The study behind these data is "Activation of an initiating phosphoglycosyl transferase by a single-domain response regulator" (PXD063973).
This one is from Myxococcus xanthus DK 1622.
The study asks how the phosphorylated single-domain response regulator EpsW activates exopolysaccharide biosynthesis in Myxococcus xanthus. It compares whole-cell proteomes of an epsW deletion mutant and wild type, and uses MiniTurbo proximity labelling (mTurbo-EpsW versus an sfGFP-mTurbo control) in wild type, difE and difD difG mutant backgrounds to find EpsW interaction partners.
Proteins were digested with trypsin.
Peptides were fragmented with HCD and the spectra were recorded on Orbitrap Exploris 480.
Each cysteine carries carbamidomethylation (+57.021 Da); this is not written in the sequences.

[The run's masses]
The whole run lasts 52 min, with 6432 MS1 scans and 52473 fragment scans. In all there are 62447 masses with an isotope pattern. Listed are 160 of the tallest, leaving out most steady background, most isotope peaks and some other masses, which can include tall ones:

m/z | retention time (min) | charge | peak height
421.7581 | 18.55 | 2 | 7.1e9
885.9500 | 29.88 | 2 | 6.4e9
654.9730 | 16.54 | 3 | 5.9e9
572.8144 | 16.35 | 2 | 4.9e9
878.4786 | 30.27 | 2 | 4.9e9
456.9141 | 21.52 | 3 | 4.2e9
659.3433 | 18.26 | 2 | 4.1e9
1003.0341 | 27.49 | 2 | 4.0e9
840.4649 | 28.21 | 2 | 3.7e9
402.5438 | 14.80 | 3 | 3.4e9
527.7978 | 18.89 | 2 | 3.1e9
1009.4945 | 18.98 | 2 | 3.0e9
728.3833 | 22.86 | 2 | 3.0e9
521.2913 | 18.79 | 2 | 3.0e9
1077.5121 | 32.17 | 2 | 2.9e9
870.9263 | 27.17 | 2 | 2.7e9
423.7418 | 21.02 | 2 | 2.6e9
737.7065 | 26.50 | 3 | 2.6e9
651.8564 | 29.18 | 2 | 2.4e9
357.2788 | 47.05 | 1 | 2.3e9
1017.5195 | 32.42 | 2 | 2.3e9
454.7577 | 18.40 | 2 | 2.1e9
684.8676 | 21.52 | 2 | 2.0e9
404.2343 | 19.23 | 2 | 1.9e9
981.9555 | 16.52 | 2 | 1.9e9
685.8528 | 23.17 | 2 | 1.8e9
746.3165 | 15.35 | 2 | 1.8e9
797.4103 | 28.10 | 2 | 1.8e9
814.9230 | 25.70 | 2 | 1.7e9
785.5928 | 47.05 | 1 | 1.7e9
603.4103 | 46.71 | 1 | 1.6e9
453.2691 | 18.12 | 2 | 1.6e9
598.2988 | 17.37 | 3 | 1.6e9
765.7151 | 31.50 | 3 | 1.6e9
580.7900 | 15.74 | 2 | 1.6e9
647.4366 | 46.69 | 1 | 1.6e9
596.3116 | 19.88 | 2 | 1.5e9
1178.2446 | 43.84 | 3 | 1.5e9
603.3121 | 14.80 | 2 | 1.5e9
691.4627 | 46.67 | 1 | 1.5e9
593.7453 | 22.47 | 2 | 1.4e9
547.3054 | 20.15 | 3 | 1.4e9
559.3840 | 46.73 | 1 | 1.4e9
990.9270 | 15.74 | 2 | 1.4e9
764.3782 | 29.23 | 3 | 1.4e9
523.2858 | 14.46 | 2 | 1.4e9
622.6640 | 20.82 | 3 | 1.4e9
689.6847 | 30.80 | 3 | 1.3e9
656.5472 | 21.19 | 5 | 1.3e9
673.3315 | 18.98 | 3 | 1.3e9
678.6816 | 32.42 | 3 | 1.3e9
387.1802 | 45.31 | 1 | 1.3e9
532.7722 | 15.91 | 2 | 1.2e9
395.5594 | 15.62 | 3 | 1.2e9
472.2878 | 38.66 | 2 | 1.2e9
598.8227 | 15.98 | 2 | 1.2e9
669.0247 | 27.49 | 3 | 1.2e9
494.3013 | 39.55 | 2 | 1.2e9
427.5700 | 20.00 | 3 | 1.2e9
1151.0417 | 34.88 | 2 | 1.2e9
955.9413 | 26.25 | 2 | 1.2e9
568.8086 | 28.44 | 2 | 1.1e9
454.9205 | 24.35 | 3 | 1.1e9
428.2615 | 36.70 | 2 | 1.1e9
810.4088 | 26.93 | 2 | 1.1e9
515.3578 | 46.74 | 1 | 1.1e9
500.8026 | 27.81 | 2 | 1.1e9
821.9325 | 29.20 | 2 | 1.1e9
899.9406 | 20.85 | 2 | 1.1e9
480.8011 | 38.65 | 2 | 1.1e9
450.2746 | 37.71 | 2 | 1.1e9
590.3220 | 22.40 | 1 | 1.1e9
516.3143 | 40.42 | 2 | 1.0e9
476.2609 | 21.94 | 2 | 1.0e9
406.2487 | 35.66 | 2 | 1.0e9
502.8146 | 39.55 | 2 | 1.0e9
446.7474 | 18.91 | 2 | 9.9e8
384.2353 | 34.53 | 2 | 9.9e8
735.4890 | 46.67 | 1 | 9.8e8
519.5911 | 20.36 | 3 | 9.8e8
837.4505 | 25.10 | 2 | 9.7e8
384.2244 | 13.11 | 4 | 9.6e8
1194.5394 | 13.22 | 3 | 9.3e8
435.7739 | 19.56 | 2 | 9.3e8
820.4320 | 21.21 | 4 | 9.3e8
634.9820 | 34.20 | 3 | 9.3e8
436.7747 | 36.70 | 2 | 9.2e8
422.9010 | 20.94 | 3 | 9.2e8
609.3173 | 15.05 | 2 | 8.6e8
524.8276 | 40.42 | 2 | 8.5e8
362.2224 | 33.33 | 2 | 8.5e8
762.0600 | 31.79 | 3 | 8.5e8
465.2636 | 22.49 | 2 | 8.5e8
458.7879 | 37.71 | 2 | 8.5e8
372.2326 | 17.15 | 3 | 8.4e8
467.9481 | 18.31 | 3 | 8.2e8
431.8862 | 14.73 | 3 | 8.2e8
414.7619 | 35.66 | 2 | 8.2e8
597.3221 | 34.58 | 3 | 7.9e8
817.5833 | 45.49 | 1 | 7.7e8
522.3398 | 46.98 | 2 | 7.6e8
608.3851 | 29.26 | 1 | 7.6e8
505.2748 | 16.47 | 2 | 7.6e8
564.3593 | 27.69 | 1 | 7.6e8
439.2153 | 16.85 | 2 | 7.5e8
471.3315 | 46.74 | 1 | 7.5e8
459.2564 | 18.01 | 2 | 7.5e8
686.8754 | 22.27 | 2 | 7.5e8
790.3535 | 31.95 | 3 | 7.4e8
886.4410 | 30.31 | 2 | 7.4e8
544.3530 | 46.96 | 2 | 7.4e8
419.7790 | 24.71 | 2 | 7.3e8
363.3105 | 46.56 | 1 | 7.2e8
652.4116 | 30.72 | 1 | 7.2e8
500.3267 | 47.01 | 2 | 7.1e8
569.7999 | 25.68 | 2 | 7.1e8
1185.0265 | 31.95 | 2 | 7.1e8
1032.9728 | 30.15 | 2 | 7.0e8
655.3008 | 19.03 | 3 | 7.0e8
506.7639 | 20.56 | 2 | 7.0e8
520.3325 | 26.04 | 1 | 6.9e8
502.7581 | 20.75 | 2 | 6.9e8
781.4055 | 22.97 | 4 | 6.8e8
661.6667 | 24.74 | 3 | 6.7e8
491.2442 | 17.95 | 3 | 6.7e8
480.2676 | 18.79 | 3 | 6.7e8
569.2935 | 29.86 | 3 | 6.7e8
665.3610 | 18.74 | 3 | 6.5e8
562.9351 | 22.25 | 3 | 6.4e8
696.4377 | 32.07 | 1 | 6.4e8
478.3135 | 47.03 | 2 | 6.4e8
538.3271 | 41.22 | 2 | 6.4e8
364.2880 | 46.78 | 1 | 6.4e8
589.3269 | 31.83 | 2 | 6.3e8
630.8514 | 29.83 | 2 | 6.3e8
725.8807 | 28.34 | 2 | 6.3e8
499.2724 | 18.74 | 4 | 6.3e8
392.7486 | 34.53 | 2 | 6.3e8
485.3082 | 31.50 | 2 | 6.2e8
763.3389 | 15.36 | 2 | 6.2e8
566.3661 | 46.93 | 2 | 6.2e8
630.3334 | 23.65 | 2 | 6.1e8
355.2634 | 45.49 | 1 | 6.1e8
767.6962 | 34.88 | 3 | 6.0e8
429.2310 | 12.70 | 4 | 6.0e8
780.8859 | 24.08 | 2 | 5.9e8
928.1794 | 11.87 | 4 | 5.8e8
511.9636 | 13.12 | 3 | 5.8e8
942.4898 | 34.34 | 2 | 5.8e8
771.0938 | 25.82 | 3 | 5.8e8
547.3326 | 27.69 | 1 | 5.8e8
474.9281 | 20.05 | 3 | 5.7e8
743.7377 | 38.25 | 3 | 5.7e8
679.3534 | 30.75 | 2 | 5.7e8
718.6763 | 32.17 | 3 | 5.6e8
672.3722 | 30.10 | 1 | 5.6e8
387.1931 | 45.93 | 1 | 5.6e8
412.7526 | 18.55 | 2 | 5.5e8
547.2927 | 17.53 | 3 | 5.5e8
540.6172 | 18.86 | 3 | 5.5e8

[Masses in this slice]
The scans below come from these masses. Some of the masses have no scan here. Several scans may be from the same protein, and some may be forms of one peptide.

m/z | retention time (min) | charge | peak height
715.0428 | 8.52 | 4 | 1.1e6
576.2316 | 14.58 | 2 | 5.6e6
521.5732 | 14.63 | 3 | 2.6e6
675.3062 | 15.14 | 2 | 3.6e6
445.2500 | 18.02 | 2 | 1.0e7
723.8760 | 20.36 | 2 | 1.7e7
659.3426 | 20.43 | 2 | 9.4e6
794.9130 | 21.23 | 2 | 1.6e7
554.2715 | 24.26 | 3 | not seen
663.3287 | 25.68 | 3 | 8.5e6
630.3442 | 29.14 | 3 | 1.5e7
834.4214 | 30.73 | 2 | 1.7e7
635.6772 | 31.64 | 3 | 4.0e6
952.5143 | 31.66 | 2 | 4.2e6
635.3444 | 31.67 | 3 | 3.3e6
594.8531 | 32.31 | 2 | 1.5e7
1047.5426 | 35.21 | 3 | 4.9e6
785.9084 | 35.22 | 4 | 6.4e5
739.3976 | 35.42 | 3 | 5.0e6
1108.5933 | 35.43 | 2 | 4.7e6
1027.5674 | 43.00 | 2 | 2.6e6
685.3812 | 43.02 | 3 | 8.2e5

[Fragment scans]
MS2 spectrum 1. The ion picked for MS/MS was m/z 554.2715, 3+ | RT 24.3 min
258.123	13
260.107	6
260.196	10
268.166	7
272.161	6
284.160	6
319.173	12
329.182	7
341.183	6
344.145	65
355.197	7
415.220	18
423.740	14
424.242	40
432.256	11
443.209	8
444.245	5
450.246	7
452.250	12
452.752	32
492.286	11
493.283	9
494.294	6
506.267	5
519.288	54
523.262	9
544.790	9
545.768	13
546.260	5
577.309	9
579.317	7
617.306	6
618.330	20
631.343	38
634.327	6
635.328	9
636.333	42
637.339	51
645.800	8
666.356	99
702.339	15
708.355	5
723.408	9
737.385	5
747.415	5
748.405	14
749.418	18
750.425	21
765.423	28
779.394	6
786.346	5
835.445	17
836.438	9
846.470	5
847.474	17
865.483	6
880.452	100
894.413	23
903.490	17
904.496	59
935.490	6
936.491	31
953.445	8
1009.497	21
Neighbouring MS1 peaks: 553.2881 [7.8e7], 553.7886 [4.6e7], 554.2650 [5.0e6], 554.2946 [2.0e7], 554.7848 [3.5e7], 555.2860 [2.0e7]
What each peak is: 258.123 b2; 424.242 b4-H2O; 450.246 y4; 545.768 y10++; 618.330 y6; 645.800 y12++; 702.339 y13++; 708.355 b6; 953.445 y9
Sequence: AWLAEHGYDPAFGAR
Confidence: weak
Competing matches: none close

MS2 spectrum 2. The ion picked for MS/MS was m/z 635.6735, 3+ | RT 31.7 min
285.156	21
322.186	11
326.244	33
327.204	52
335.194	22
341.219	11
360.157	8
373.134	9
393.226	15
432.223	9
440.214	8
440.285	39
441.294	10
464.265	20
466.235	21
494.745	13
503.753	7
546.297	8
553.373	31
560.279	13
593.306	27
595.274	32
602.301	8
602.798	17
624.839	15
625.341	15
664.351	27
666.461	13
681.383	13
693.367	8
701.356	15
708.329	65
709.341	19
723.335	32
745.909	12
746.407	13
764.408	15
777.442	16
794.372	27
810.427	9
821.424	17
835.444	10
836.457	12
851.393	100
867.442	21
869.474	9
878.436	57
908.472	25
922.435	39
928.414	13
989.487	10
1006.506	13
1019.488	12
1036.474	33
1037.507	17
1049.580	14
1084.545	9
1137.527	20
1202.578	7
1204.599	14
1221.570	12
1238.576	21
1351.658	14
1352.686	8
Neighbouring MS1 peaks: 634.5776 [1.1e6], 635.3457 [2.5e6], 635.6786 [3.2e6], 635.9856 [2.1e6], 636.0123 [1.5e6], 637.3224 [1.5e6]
What each peak is: 326.244 internal-IVL; 327.204 b3; 335.194 y3; 440.285 b4; 466.235 y4; 553.373 b5; 595.274 y5; 666.461 b6; 723.335 y6; 794.372 y7; 851.393 y8; 922.435 y9; 1036.474 y10; 1137.527 y11; 1238.576 y12; 1351.658 y13
Sequence: NIVLILTTNAGAQEMSTK via the M+1 peak
Confidence: strong
Competing matches: none close

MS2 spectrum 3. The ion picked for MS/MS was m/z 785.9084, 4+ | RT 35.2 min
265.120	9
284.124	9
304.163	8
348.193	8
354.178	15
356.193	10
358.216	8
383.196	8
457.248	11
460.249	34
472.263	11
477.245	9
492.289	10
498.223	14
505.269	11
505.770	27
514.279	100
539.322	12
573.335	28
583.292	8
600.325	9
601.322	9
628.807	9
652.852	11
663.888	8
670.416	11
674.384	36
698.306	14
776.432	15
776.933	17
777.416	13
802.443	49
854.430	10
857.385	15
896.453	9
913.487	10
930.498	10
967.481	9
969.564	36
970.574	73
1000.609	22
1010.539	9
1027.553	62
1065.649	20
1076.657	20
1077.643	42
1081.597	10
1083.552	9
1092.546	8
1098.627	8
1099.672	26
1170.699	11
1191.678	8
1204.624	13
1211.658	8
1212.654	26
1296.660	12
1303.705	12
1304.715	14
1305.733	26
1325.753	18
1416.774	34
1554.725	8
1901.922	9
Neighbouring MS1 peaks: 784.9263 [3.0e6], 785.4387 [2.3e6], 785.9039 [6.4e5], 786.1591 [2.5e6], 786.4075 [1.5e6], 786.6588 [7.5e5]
What each peak is: 284.124 internal-PEG; 304.163 y2; 348.193 internal-SFL; 354.178 internal-PQQ; 383.196 internal-PEGV; 460.249 y4; 498.223 internal-PEGVD; 505.269 y9-H2O++; 505.770 y9-NH3++; 514.279 y9++; 573.335 y5; 674.384 y6; 802.443 y7; 930.498 y8; 1010.539 y9-NH3; 1027.553 y9; 1303.705 b11; 1304.715 b11 13C; 1416.774 b12
Sequence: LVSFLEETVERLPEGVDAEPQQTIGVER
Confidence: strong
Competing matches: none close
Probably mixed in: MILNQPLEILEQK, 2+, precursor 784.94. Ions: 358.216 b3; 472.263 b4; 969.564 y8; 1211.658 y10

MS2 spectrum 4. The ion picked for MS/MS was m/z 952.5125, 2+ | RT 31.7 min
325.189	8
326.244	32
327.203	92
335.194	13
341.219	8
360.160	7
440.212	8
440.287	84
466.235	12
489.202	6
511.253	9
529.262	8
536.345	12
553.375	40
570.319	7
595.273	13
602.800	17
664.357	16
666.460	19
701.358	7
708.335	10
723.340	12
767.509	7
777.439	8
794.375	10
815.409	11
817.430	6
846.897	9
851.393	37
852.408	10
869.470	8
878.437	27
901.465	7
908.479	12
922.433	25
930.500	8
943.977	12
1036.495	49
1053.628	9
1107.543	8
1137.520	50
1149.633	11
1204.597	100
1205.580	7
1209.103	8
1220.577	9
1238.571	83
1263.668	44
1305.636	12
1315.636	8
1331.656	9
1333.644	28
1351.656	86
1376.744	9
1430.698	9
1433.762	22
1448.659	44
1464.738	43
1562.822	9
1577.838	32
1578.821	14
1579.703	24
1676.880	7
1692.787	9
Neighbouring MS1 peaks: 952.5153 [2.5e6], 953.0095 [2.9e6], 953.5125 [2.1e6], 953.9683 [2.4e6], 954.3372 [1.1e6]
What each peak is: 326.244 internal-IVL; 327.203 b3; 335.194 y3; 440.287 b4; 466.235 y4; 536.345 b5-NH3; 553.375 b5; 595.273 y5; 666.460 b6; 723.340 y6; 767.509 b7; 794.375 y7; 851.393 y8; 922.433 y9; 1053.628 b10; 1137.520 y11; 1220.577 y12-H2O; 1238.571 y12; 1333.644 y13-H2O; 1351.656 y13; 1464.738 y14; 1577.838 y15; 1676.880 y16
Sequence: NIVLILTTNAGAQEMSTK
Confidence: very strong
Competing matches: none close
Probably mixed in: ALSAEGINIQMISTSEIK, 2+, precursor 953.01. Ions: 529.262 b6; 664.357 y6; 777.439 y7; 869.470 b9; 908.479 y8; 1263.668 y11; 1376.744 y12; 1433.762 y13; 1562.822 y14

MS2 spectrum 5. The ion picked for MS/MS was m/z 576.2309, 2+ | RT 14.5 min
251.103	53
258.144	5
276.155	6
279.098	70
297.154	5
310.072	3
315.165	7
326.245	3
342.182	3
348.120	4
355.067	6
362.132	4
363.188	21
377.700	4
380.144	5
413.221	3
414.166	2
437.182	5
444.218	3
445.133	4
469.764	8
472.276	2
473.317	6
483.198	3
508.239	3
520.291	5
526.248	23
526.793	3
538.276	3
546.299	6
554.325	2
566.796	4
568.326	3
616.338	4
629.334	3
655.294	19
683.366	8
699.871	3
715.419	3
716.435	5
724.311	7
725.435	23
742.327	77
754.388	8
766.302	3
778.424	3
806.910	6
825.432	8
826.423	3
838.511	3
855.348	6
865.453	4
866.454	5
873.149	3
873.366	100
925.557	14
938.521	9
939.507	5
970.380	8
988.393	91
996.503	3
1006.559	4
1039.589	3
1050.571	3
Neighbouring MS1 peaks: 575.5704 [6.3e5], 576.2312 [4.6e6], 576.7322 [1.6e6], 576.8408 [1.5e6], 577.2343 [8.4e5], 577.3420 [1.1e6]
What each peak is: 251.103 a2; 258.144 y2-H2O; 276.155 y2; 279.098 b2; 348.120 internal-MSE; 362.132 internal-SEY-H2O; 363.188 y3; 380.144 internal-SEY; 437.182 y7++; 508.239 y4-H2O; 526.248 y4; 655.294 y5; 724.311 y6-H2O; 742.327 y6; 855.348 y7-H2O; 873.366 y7; 970.380 y8-H2O; 988.393 y8
Sequence: YDMSEYSEK
Confidence: very strong
Competing matches: none close

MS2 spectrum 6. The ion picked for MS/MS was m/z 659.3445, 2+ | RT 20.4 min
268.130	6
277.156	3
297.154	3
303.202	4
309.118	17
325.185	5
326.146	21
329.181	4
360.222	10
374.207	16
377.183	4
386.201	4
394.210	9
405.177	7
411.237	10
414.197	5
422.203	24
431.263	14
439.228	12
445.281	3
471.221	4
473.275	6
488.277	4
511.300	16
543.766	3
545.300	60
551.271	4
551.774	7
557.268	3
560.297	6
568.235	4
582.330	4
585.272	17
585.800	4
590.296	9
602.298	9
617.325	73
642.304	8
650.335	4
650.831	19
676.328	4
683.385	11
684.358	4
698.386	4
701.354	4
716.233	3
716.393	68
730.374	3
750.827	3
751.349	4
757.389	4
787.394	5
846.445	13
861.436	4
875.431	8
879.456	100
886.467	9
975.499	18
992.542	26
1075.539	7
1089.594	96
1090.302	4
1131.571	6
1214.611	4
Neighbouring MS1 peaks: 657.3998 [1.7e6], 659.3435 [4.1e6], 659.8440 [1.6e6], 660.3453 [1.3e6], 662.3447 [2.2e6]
What each peak is: 277.156 internal-LY; 303.202 y3; 309.118 b3-NH3; 325.185 internal-NPL; 326.146 b3; 360.222 y4; 374.207 internal-PLY; 411.237 a4; 422.203 b4-NH3; 431.263 y5; 439.228 b4; 473.275 internal-PLYV; 545.300 y11++; 560.297 y6; 585.272 b5-NH3; 602.298 b5; 617.325 y7; 650.335 parent-H2O++; 650.831 parent-NH3++; 698.386 y8-H2O; 701.354 b6; 716.393 y8; 879.456 y9; 992.542 y10; 1089.594 y11
Sequence: NNPLYVGEAGVGK
Confidence: very strong
Competing matches: none close

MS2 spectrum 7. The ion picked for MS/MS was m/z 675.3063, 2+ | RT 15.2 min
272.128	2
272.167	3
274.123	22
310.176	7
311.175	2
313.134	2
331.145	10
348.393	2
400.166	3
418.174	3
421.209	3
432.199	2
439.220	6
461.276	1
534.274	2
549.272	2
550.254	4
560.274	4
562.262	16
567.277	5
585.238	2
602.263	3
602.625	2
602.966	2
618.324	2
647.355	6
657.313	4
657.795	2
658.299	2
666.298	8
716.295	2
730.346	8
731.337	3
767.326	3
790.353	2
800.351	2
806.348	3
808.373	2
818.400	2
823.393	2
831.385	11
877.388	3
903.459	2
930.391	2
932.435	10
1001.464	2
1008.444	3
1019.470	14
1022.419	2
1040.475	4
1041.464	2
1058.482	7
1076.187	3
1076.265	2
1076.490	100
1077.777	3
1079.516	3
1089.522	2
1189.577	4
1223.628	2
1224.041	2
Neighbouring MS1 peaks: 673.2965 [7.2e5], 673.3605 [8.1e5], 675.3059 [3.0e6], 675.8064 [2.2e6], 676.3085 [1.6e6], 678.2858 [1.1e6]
What each peak is: 274.123 b2; 310.176 y2; 313.134 b3-H2O; 331.145 b3; 400.166 b4-H2O; 418.174 b4; 421.209 y3-H2O; 439.220 y3; 549.272 y4-H2O; 550.254 y4-NH3; 567.277 y4; 602.263 b6-H2O; 666.298 parent-H2O++; 730.346 y5; 831.385 y6; 932.435 y7; 1001.464 y8-H2O; 1019.470 y8; 1022.419 b9-H2O; 1058.482 y9-H2O; 1076.490 y9; 1189.577 y10
Sequence: CIGSTTYQEYK
Confidence: very strong
Competing matches: none close

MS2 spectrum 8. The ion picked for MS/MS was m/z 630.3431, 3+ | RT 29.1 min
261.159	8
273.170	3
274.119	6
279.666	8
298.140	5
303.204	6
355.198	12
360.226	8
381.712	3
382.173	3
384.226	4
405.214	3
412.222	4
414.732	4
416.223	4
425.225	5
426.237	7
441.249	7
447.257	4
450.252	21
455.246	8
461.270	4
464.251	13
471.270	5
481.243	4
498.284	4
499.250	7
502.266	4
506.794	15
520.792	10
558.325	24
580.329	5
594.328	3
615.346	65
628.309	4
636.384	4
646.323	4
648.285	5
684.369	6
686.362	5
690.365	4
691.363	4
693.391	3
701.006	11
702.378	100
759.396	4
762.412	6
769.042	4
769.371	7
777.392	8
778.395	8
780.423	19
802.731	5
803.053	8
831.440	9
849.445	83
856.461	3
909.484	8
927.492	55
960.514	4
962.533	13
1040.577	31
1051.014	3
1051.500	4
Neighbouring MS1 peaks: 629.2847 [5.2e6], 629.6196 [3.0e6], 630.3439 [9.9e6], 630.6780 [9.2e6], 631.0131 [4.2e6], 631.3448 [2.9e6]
What each peak is: 261.159 internal-FL; 279.666 y6++; 298.140 b3; 303.204 y3; 355.198 internal-PEK; 360.226 y4; 381.712 b8-H2O++; 405.214 internal-IGSF; 412.222 internal-PTGVG; 416.223 y9-H2O++; 425.225 y9++; 426.237 b4; 455.246 b9-H2O++; 461.270 y5; 464.251 b9++; 502.266 internal-PIGSF; 520.792 b10++; 558.325 y6; 594.328 b11++; 615.346 y7; 684.369 y8-H2O; 693.391 b7; 702.378 y8; 762.412 b8-H2O; 780.423 b8; 831.440 y9-H2O; 849.445 y9; 909.484 y18++; 927.492 b9; 962.533 y10; 1040.577 b10
Sequence: APEKPIGSFLFSGPTGVGK
Confidence: very strong
Competing matches: none close

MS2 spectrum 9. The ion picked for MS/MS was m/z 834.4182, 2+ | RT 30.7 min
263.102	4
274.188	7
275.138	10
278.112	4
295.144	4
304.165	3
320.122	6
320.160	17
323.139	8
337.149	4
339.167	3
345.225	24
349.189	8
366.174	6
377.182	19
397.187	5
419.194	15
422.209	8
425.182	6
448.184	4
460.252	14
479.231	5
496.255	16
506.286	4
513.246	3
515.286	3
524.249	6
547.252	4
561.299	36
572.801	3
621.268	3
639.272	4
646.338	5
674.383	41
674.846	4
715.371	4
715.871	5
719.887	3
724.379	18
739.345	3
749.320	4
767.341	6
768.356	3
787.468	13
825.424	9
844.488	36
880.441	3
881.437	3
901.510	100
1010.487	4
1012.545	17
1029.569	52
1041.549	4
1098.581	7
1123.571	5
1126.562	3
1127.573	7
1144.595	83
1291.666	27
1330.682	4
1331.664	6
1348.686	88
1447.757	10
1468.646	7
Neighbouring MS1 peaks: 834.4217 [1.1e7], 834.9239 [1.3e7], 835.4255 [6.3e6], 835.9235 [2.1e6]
What each peak is: 263.102 internal-FD; 274.188 y2; 304.165 internal-VGF; 320.122 internal-GFD; 320.160 b3; 345.225 y3; 349.189 a4; 377.182 b4; 419.194 internal-VGFD; 448.184 internal-GFDQ; 460.252 y4; 496.255 a5; 506.286 y10-H2O++; 515.286 y10++; 524.249 b5; 561.299 y5; 572.801 y11++; 621.268 b6-H2O; 639.272 b6; 646.338 y12++; 674.383 y6; 674.846 y13++; 715.371 y14-H2O++; 715.871 y14-NH3++; 724.379 y14++; 739.345 a7; 749.320 b7-H2O; 767.341 b7; 787.468 y7; 825.424 parent-H2O++; 844.488 y8; 901.510 y9; 1012.545 y10-NH3; 1029.569 y10; 1127.573 y11-NH3; 1144.595 y11; 1291.666 y12; 1330.682 y13-H2O; 1331.664 y13-NH3; 1348.686 y13; 1447.757 y14
Sequence: GYVGFDQGGLLTDAVR
Confidence: strong
Competing matches: none close

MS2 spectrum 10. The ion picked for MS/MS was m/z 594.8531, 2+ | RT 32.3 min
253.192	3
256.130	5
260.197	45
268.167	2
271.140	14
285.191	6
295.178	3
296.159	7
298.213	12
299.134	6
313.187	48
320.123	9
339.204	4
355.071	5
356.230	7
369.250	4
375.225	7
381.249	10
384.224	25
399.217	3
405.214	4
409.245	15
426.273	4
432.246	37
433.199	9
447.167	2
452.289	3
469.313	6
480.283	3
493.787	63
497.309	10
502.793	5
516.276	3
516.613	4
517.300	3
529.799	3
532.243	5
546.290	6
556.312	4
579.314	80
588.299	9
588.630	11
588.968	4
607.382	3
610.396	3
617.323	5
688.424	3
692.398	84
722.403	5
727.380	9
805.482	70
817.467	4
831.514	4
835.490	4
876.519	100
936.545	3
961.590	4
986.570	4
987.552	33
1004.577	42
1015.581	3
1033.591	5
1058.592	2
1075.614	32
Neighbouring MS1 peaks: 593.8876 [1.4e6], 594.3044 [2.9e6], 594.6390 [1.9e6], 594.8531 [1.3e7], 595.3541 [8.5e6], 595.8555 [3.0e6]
What each peak is: 260.197 y2; 271.140 internal-AQA; 285.191 a3; 295.178 b3-H2O; 296.159 b3-NH3; 298.213 internal-ALL; 313.187 b3; 320.123 internal-FGD; 356.230 a4; 375.225 y3; 384.224 b4; 426.273 internal-QALL; 432.246 y4; 469.313 a5; 480.283 b5-NH3; 493.787 y9-H2O++; 497.309 b5; 502.793 y9++; 529.799 y10-NH3++; 579.314 y5; 610.396 b6; 692.398 y6; 805.482 y7; 876.519 y8; 986.570 y9-H2O; 987.552 y9-NH3; 1004.577 y9; 1058.592 y10-NH3; 1075.614 y10
Sequence: LAQALLFGDLK
Confidence: very strong
Competing matches: none close

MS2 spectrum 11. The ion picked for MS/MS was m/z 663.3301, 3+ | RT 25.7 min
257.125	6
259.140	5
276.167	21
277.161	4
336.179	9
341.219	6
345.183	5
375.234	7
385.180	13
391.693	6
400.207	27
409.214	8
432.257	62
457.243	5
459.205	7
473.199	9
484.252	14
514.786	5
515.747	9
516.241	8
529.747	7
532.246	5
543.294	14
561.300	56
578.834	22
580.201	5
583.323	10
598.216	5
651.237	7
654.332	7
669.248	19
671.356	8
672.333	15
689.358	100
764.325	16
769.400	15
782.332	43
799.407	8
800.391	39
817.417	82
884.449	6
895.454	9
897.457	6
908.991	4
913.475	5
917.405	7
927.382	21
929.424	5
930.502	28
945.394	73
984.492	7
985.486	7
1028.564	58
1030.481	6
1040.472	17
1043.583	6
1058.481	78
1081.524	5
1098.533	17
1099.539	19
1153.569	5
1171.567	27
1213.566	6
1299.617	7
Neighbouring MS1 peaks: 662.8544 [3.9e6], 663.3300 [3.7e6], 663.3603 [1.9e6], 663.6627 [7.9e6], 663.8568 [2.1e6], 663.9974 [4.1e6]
What each peak is: 257.125 internal-QQ; 259.140 y2-NH3; 276.167 y2; 336.179 y6-H2O++; 345.183 y6++; 375.234 y3; 400.207 y7-H2O++; 409.214 y7++; 432.257 y4; 457.243 y8-NH3++; 473.199 b8++; 529.747 b9++; 543.294 y5-H2O; 561.300 y5; 580.201 b5-H2O; 598.216 b5; 651.237 b6-H2O; 669.248 b6; 672.333 y6-NH3; 689.358 y6; 764.325 b7-H2O; 782.332 b7; 799.407 y7-H2O; 800.391 y7-NH3; 817.417 y7; 913.475 y8-NH3; 917.405 a8; 927.382 b8-H2O; 930.502 y8; 945.394 b8; 1030.481 a9; 1040.472 b9-H2O; 1043.583 y9; 1058.481 b9; 1171.567 b10; 1299.617 b11
Sequence: EDESHALYLLQQEGVTR
Confidence: very strong
Competing matches: none close

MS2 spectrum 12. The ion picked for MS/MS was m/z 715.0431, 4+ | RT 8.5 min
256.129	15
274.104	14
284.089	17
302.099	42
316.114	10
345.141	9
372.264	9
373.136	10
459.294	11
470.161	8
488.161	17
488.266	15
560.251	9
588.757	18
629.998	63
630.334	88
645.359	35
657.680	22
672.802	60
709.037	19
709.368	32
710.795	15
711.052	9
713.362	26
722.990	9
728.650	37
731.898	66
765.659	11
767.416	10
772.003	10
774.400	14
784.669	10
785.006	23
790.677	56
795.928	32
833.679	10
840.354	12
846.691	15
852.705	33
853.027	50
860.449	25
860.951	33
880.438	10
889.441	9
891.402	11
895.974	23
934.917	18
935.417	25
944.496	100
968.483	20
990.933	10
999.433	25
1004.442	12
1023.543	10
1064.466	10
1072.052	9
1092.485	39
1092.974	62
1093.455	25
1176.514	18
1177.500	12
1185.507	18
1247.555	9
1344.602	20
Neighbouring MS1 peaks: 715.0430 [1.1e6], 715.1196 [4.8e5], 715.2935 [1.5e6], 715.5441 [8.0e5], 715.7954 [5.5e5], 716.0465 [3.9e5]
What each peak is: 274.104 a3; 284.089 b3-H2O; 302.099 b3; 316.114 internal-EGE; 345.141 internal-ESAG; 372.264 y3; 373.136 internal-GEGE; 459.294 y4; 470.161 b5-H2O; 488.161 b5; 560.251 y10++; 588.757 y11++; 645.359 y6; 672.802 y13++; 710.795 parent-NH3++++; 711.052 parent-NH3++++ 13C; 728.650 y22+++; 774.400 y7; 790.677 y24+++; 833.679 y25+++; 852.705 y26+++; 889.441 y8; 891.402 y18++; 934.917 y19++; 935.417 y19++ 13C; 990.933 y20-NH3++; 999.433 y20++; 1004.442 y9; 1092.485 y22++; 1176.514 y11; 1185.507 y24++; 1247.555 y12; 1344.602 y13
Sequence: DGEGEGEGEESAGHATPAGDDDEGESPKK
Confidence: very strong
Competing matches: none close

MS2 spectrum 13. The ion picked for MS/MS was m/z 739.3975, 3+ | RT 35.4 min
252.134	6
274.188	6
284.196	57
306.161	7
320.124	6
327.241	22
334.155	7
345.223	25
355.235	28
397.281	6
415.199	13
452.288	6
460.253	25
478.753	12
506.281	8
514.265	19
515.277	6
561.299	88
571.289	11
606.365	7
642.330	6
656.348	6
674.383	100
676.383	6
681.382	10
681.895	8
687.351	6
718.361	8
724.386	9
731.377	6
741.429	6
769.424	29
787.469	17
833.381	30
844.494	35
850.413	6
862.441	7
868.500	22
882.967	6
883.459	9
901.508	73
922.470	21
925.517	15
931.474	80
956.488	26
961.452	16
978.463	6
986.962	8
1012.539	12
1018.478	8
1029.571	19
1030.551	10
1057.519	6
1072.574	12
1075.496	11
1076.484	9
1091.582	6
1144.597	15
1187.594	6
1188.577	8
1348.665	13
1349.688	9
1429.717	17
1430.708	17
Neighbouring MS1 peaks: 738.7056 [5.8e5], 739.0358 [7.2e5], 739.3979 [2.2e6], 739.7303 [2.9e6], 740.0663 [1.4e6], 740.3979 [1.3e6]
Against scan 9, this peptide measures about 548.35 Da heavier. Shared peaks include that scan's y6, y7, y8, y9, y10, y11, y13 and y14++. Moved by the same mass: scan 9's b3 to 868.500 (b9 here), b4 to 925.517 (b10 here), b5 to 1072.574 (b11 here).
What each peak is: 252.134 internal-PPG; 274.188 y2; 284.196 b3; 320.124 internal-GFD; 327.241 a4; 345.223 y3; 355.235 b4; 415.199 internal-PPGY; 452.288 b5; 460.253 y4; 506.281 y10-H2O++; 514.265 internal-PPGYV; 561.299 y5; 571.289 internal-PPGYVG; 606.365 b7; 674.383 y6; 724.386 y14++; 741.429 a8; 769.424 b8; 787.469 y7; 844.494 y8; 868.500 b9; 901.508 y9; 922.470 y18-H2O++; 925.517 b10; 931.474 y18++; 1012.539 y10-NH3; 1029.571 y10; 1072.574 b11; 1144.597 y11; 1187.594 b12; 1348.665 y13; 1429.717 b15; 1430.708 y14-NH3
Sequence: LIGAPPGYVGFDQGGLLTDAVR
Confidence: very strong
Competing matches: none close

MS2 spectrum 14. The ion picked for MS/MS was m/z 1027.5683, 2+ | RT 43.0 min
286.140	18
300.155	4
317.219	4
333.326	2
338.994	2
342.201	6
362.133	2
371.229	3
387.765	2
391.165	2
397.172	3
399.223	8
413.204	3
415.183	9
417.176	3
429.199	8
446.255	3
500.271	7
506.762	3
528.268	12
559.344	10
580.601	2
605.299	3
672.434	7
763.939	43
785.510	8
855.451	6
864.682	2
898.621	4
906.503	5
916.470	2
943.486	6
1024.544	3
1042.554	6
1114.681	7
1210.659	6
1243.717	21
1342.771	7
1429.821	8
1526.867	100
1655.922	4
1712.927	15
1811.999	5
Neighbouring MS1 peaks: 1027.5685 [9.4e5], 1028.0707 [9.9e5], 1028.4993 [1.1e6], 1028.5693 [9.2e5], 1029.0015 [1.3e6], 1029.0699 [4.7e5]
What each peak is: 286.140 internal-EVG; 300.155 internal-LEG; 317.219 y3; 342.201 b3; 371.229 a4; 399.223 b4; 413.204 internal-EPSV; 415.183 internal-EVGE; 446.255 y4; 500.271 a5; 528.268 b5; 559.344 y5; 672.434 y6; 763.939 y14++; 785.510 y7; 906.503 y17++; 1114.681 y10; 1243.717 y11; 1342.771 y12; 1429.821 y13; 1526.867 y14; 1655.922 y15; 1712.927 y16; 1811.999 y17
Sequence: IEVGEPSVEDTILILEGLK
Confidence: very strong
Competing matches: none close

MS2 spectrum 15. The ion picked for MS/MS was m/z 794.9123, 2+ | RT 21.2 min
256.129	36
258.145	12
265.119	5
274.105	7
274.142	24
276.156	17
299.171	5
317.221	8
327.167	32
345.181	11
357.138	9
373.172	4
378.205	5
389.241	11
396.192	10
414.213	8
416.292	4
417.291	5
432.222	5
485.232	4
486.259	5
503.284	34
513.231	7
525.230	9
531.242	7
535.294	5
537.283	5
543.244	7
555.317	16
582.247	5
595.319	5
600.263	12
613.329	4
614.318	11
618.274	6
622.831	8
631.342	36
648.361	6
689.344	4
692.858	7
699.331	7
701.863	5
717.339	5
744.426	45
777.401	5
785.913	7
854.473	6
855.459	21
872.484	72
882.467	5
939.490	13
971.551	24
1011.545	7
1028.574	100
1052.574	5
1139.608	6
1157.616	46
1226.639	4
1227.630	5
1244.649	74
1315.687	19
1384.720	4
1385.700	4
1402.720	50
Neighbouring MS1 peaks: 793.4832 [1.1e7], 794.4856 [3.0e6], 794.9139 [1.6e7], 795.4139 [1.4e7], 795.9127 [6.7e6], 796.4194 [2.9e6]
What each peak is: 256.129 b3-H2O; 258.145 y2-H2O; 274.105 internal-SEG; 274.142 b3; 276.156 y2; 327.167 b4-H2O; 345.181 b4; 373.172 internal-SEGV; 389.241 y3; 486.259 y4-NH3; 503.284 y4; 543.244 b6-H2O; 600.263 b7-H2O; 613.329 y5-H2O; 614.318 y5-NH3; 618.274 b7; 622.831 y11++; 631.342 y5; 689.344 a8; 692.858 y13-H2O++; 699.331 b8-H2O; 701.863 y13++; 717.339 b8; 744.426 y6; 785.913 parent-H2O++; 854.473 y7-H2O; 855.459 y7-NH3; 872.484 y7; 971.551 y8; 1011.545 y9-NH3; 1028.574 y9; 1139.608 y10-H2O; 1157.616 y10; 1226.639 y11-H2O; 1227.630 y11-NH3; 1244.649 y11; 1315.687 y12; 1384.720 y13-H2O; 1385.700 y13-NH3; 1402.720 y13
Sequence: SVSASEGVQLQNLEK
Confidence: very strong
Competing matches: none close

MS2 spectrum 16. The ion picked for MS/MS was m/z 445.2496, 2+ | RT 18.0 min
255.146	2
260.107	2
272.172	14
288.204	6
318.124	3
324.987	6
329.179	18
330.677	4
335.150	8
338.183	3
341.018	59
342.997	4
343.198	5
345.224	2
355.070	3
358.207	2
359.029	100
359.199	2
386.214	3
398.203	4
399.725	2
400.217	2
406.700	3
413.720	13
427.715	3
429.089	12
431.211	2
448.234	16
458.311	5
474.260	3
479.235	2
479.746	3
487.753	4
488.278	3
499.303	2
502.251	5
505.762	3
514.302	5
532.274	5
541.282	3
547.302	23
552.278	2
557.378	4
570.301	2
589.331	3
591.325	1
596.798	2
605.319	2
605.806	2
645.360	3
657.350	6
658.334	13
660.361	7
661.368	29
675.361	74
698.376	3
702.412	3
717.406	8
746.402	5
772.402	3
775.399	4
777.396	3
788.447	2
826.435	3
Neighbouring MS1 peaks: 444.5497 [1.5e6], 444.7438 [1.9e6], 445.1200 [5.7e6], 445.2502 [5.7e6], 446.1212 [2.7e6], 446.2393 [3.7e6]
What each peak is: 318.124 y2-NH3; 335.150 y2; 338.183 y5++; 343.198 b3; 386.214 y6-NH3++; 431.211 y3-NH3; 448.234 y3; 547.302 y4; 658.334 y5-NH3; 675.361 y5; 788.447 y6
Sequence: TIQVLCR
Confidence: very strong
Competing matches: none close

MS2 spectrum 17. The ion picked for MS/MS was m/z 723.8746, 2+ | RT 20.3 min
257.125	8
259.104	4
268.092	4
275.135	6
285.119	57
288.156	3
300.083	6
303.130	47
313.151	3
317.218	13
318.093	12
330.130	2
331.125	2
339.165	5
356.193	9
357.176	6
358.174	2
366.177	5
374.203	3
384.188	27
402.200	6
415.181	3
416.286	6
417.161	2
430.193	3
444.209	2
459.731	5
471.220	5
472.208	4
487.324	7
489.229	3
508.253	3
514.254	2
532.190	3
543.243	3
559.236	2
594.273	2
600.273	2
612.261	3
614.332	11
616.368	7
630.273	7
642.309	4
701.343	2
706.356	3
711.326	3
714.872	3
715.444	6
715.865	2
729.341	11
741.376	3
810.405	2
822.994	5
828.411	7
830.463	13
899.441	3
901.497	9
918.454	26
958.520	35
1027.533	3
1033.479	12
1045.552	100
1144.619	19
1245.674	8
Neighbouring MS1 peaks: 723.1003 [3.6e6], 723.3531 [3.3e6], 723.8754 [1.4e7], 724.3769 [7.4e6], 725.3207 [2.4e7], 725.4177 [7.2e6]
What each peak is: 275.135 a3; 285.119 b3-H2O; 288.156 internal-TVS; 303.130 b3; 317.218 y3; 331.125 internal-SGAD; 374.203 a4; 384.188 b4-H2O; 402.200 b4; 415.181 internal-ADVE; 416.286 y4; 471.220 b5-H2O; 472.208 b5-NH3; 487.324 y5; 489.229 b5; 614.332 y13-H2O++; 616.368 y6; 714.872 parent-H2O++; 830.463 y8; 901.497 y9; 958.520 y10; 1027.533 y11-H2O; 1045.552 y11; 1144.619 y12; 1245.674 y13
Sequence: SNTVSGADVEAVVAK
Confidence: very strong
Competing matches: none close

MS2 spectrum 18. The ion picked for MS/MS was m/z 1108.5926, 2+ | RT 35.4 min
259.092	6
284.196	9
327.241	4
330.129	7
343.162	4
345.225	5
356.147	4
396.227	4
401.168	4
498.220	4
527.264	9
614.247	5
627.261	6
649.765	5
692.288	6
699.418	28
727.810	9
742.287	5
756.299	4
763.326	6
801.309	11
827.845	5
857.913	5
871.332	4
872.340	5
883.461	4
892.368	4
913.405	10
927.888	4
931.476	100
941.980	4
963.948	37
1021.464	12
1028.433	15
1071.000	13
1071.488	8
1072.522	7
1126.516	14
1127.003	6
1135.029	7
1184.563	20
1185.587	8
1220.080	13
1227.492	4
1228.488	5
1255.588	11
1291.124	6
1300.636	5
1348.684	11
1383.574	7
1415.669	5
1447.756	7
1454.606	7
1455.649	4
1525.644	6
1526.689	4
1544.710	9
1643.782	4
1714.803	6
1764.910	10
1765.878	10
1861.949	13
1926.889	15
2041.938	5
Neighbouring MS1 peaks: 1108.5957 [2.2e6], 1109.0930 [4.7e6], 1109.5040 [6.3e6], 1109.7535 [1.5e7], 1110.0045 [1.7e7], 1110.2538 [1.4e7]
Same neutral mass as scan 13, at another charge and at about the same time. Recurring here: scan 13's b3, y3, y13 and y18++.
What each peak is: 284.196 b3; 345.225 y3; 931.476 y18++; 1348.684 y13; 1447.756 y14; 1861.949 y18
Sequence: LIGAPPGYVGFDQGGLLTDAVR
Confidence: strong
Competing matches: none close

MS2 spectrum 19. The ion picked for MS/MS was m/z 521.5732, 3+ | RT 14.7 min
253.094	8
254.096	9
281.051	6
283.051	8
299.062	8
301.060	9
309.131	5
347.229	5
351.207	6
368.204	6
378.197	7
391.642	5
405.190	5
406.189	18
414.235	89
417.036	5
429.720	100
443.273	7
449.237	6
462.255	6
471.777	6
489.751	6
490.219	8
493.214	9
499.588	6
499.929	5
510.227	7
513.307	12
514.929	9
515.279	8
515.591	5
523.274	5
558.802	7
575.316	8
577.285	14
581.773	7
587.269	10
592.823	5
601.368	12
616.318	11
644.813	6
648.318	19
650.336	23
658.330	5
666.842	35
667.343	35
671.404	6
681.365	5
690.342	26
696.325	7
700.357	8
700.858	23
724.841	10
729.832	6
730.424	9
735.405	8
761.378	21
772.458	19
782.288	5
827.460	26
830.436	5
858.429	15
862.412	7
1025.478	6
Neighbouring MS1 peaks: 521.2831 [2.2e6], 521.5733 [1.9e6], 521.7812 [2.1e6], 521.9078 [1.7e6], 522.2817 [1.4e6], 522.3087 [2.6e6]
What each peak is: 347.229 y3; 462.255 y4; 577.285 y5; 581.773 y10++; 648.318 y6; 696.325 y13++; 724.841 y14++; 862.412 y8; 1025.478 y9
Sequence: NGGTAHYDVADDSLK
Confidence: strong
Competing matches: none close

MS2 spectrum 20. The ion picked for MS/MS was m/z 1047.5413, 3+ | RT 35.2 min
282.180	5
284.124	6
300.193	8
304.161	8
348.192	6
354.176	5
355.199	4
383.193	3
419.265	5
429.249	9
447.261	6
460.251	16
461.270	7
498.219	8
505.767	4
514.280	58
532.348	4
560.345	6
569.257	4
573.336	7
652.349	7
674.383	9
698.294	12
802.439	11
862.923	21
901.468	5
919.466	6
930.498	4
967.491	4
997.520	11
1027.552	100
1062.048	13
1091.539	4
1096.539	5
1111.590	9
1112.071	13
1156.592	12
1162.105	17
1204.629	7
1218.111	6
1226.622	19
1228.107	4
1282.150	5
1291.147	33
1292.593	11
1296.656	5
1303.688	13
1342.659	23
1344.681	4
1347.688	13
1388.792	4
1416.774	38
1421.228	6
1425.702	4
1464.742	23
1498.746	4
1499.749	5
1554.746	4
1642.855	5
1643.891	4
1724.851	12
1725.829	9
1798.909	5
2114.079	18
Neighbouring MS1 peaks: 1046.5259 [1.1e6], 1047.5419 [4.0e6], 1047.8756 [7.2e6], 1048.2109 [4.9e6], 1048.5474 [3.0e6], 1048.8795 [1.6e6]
The same neutral mass as scan 3, at another charge and at about the same time. The peaks in common include scan 3's y2, y4, y5, y6, y7, y8, y9 and y9++.
What each peak is: 282.180 b3-H2O; 284.124 internal-PEG; 300.193 b3; 304.161 y2; 348.192 internal-SFL; 354.176 internal-PQQ; 383.193 internal-PEGV; 419.265 a4; 429.249 b4-H2O; 447.261 b4; 460.251 y4; 498.219 internal-PEGVD; 505.767 y9-NH3++; 514.280 y9++; 532.348 a5; 560.345 b5; 569.257 internal-PEGVDA; 573.336 y5; 652.349 b11++; 674.383 y6; 802.439 y7; 862.923 y16++; 901.468 b8-H2O; 919.466 b8; 930.498 y8; 997.520 y18++; 1027.552 y9; 1062.048 y19++; 1111.590 y20++; 1156.592 y10; 1162.105 y21++; 1218.111 y22-NH3++; 1226.622 y22++; 1282.150 y23-H2O++; 1291.147 y23++; 1303.688 b11; 1342.659 y12; 1347.688 y24++; 1416.774 b12; 1421.228 y25++; 1464.742 y26++; 1498.746 y14; 1499.749 y14 13C; 1642.855 b14; 1724.851 y16; 2114.079 b19
Sequence: LVSFLEETVERLPEGVDAEPQQTIGVER
Confidence: very strong
Competing matches: none close

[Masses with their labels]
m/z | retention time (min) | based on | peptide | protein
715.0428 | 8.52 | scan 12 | DGEGEGEGEESAGHATPAGDDDEGESPKK | clpA
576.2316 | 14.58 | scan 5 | YDMSEYSEK | clpA
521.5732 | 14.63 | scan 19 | NGGTAHYDVADDSLK | clpA
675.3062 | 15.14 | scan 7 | CIGSTTYQEYK | clpA
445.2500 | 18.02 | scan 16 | TIQVLCR | clpA
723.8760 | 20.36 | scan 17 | SNTVSGADVEAVVAK | clpA
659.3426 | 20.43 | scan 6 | NNPLYVGEAGVGK | clpA
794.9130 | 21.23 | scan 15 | SVSASEGVQLQNLEK | clpA
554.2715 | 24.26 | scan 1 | AWLAEHGYDPAFGAR (uncertain) | clpA, if the peptide is right
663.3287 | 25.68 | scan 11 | EDESHALYLLQQEGVTR | clpA
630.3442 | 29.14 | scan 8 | APEKPIGSFLFSGPTGVGK | clpA
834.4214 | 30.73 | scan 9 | GYVGFDQGGLLTDAVR | clpA
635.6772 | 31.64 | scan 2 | NIVLILTTNAGAQEMSTK via the M+1 peak | clpA
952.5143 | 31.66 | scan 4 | NIVLILTTNAGAQEMSTK | clpA
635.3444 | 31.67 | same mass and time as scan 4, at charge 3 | NIVLILTTNAGAQEMSTK | clpA
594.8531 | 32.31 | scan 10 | LAQALLFGDLK | clpA
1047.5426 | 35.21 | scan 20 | LVSFLEETVERLPEGVDAEPQQTIGVER | clpA
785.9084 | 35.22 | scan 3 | LVSFLEETVERLPEGVDAEPQQTIGVER | clpA
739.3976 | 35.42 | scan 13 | LIGAPPGYVGFDQGGLLTDAVR | clpA
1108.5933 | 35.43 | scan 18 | LIGAPPGYVGFDQGGLLTDAVR | clpA
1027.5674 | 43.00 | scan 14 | IEVGEPSVEDTILILEGLK | clpA
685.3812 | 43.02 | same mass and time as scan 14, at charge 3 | IEVGEPSVEDTILILEGLK | clpA

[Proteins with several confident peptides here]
- Scans 2, 3, 4, 5, 6, 7, 8, 9, 10, 11, 12, 13, 14, 15, 16, 17, 18, 19 and 20: 16 peptides of ATP-dependent Clp protease, ATP-binding subunit ClpA (clpA, Q1CZL2). These scans cover residues 62-89, 118-134, 148-176, 208-214, 218-230, 328-338, 354-372, 428-442, 450-464, 493-511, 529-537, 543-564, 608-625 and 729-754 of its 765 residues. Scan 1 may belong here too.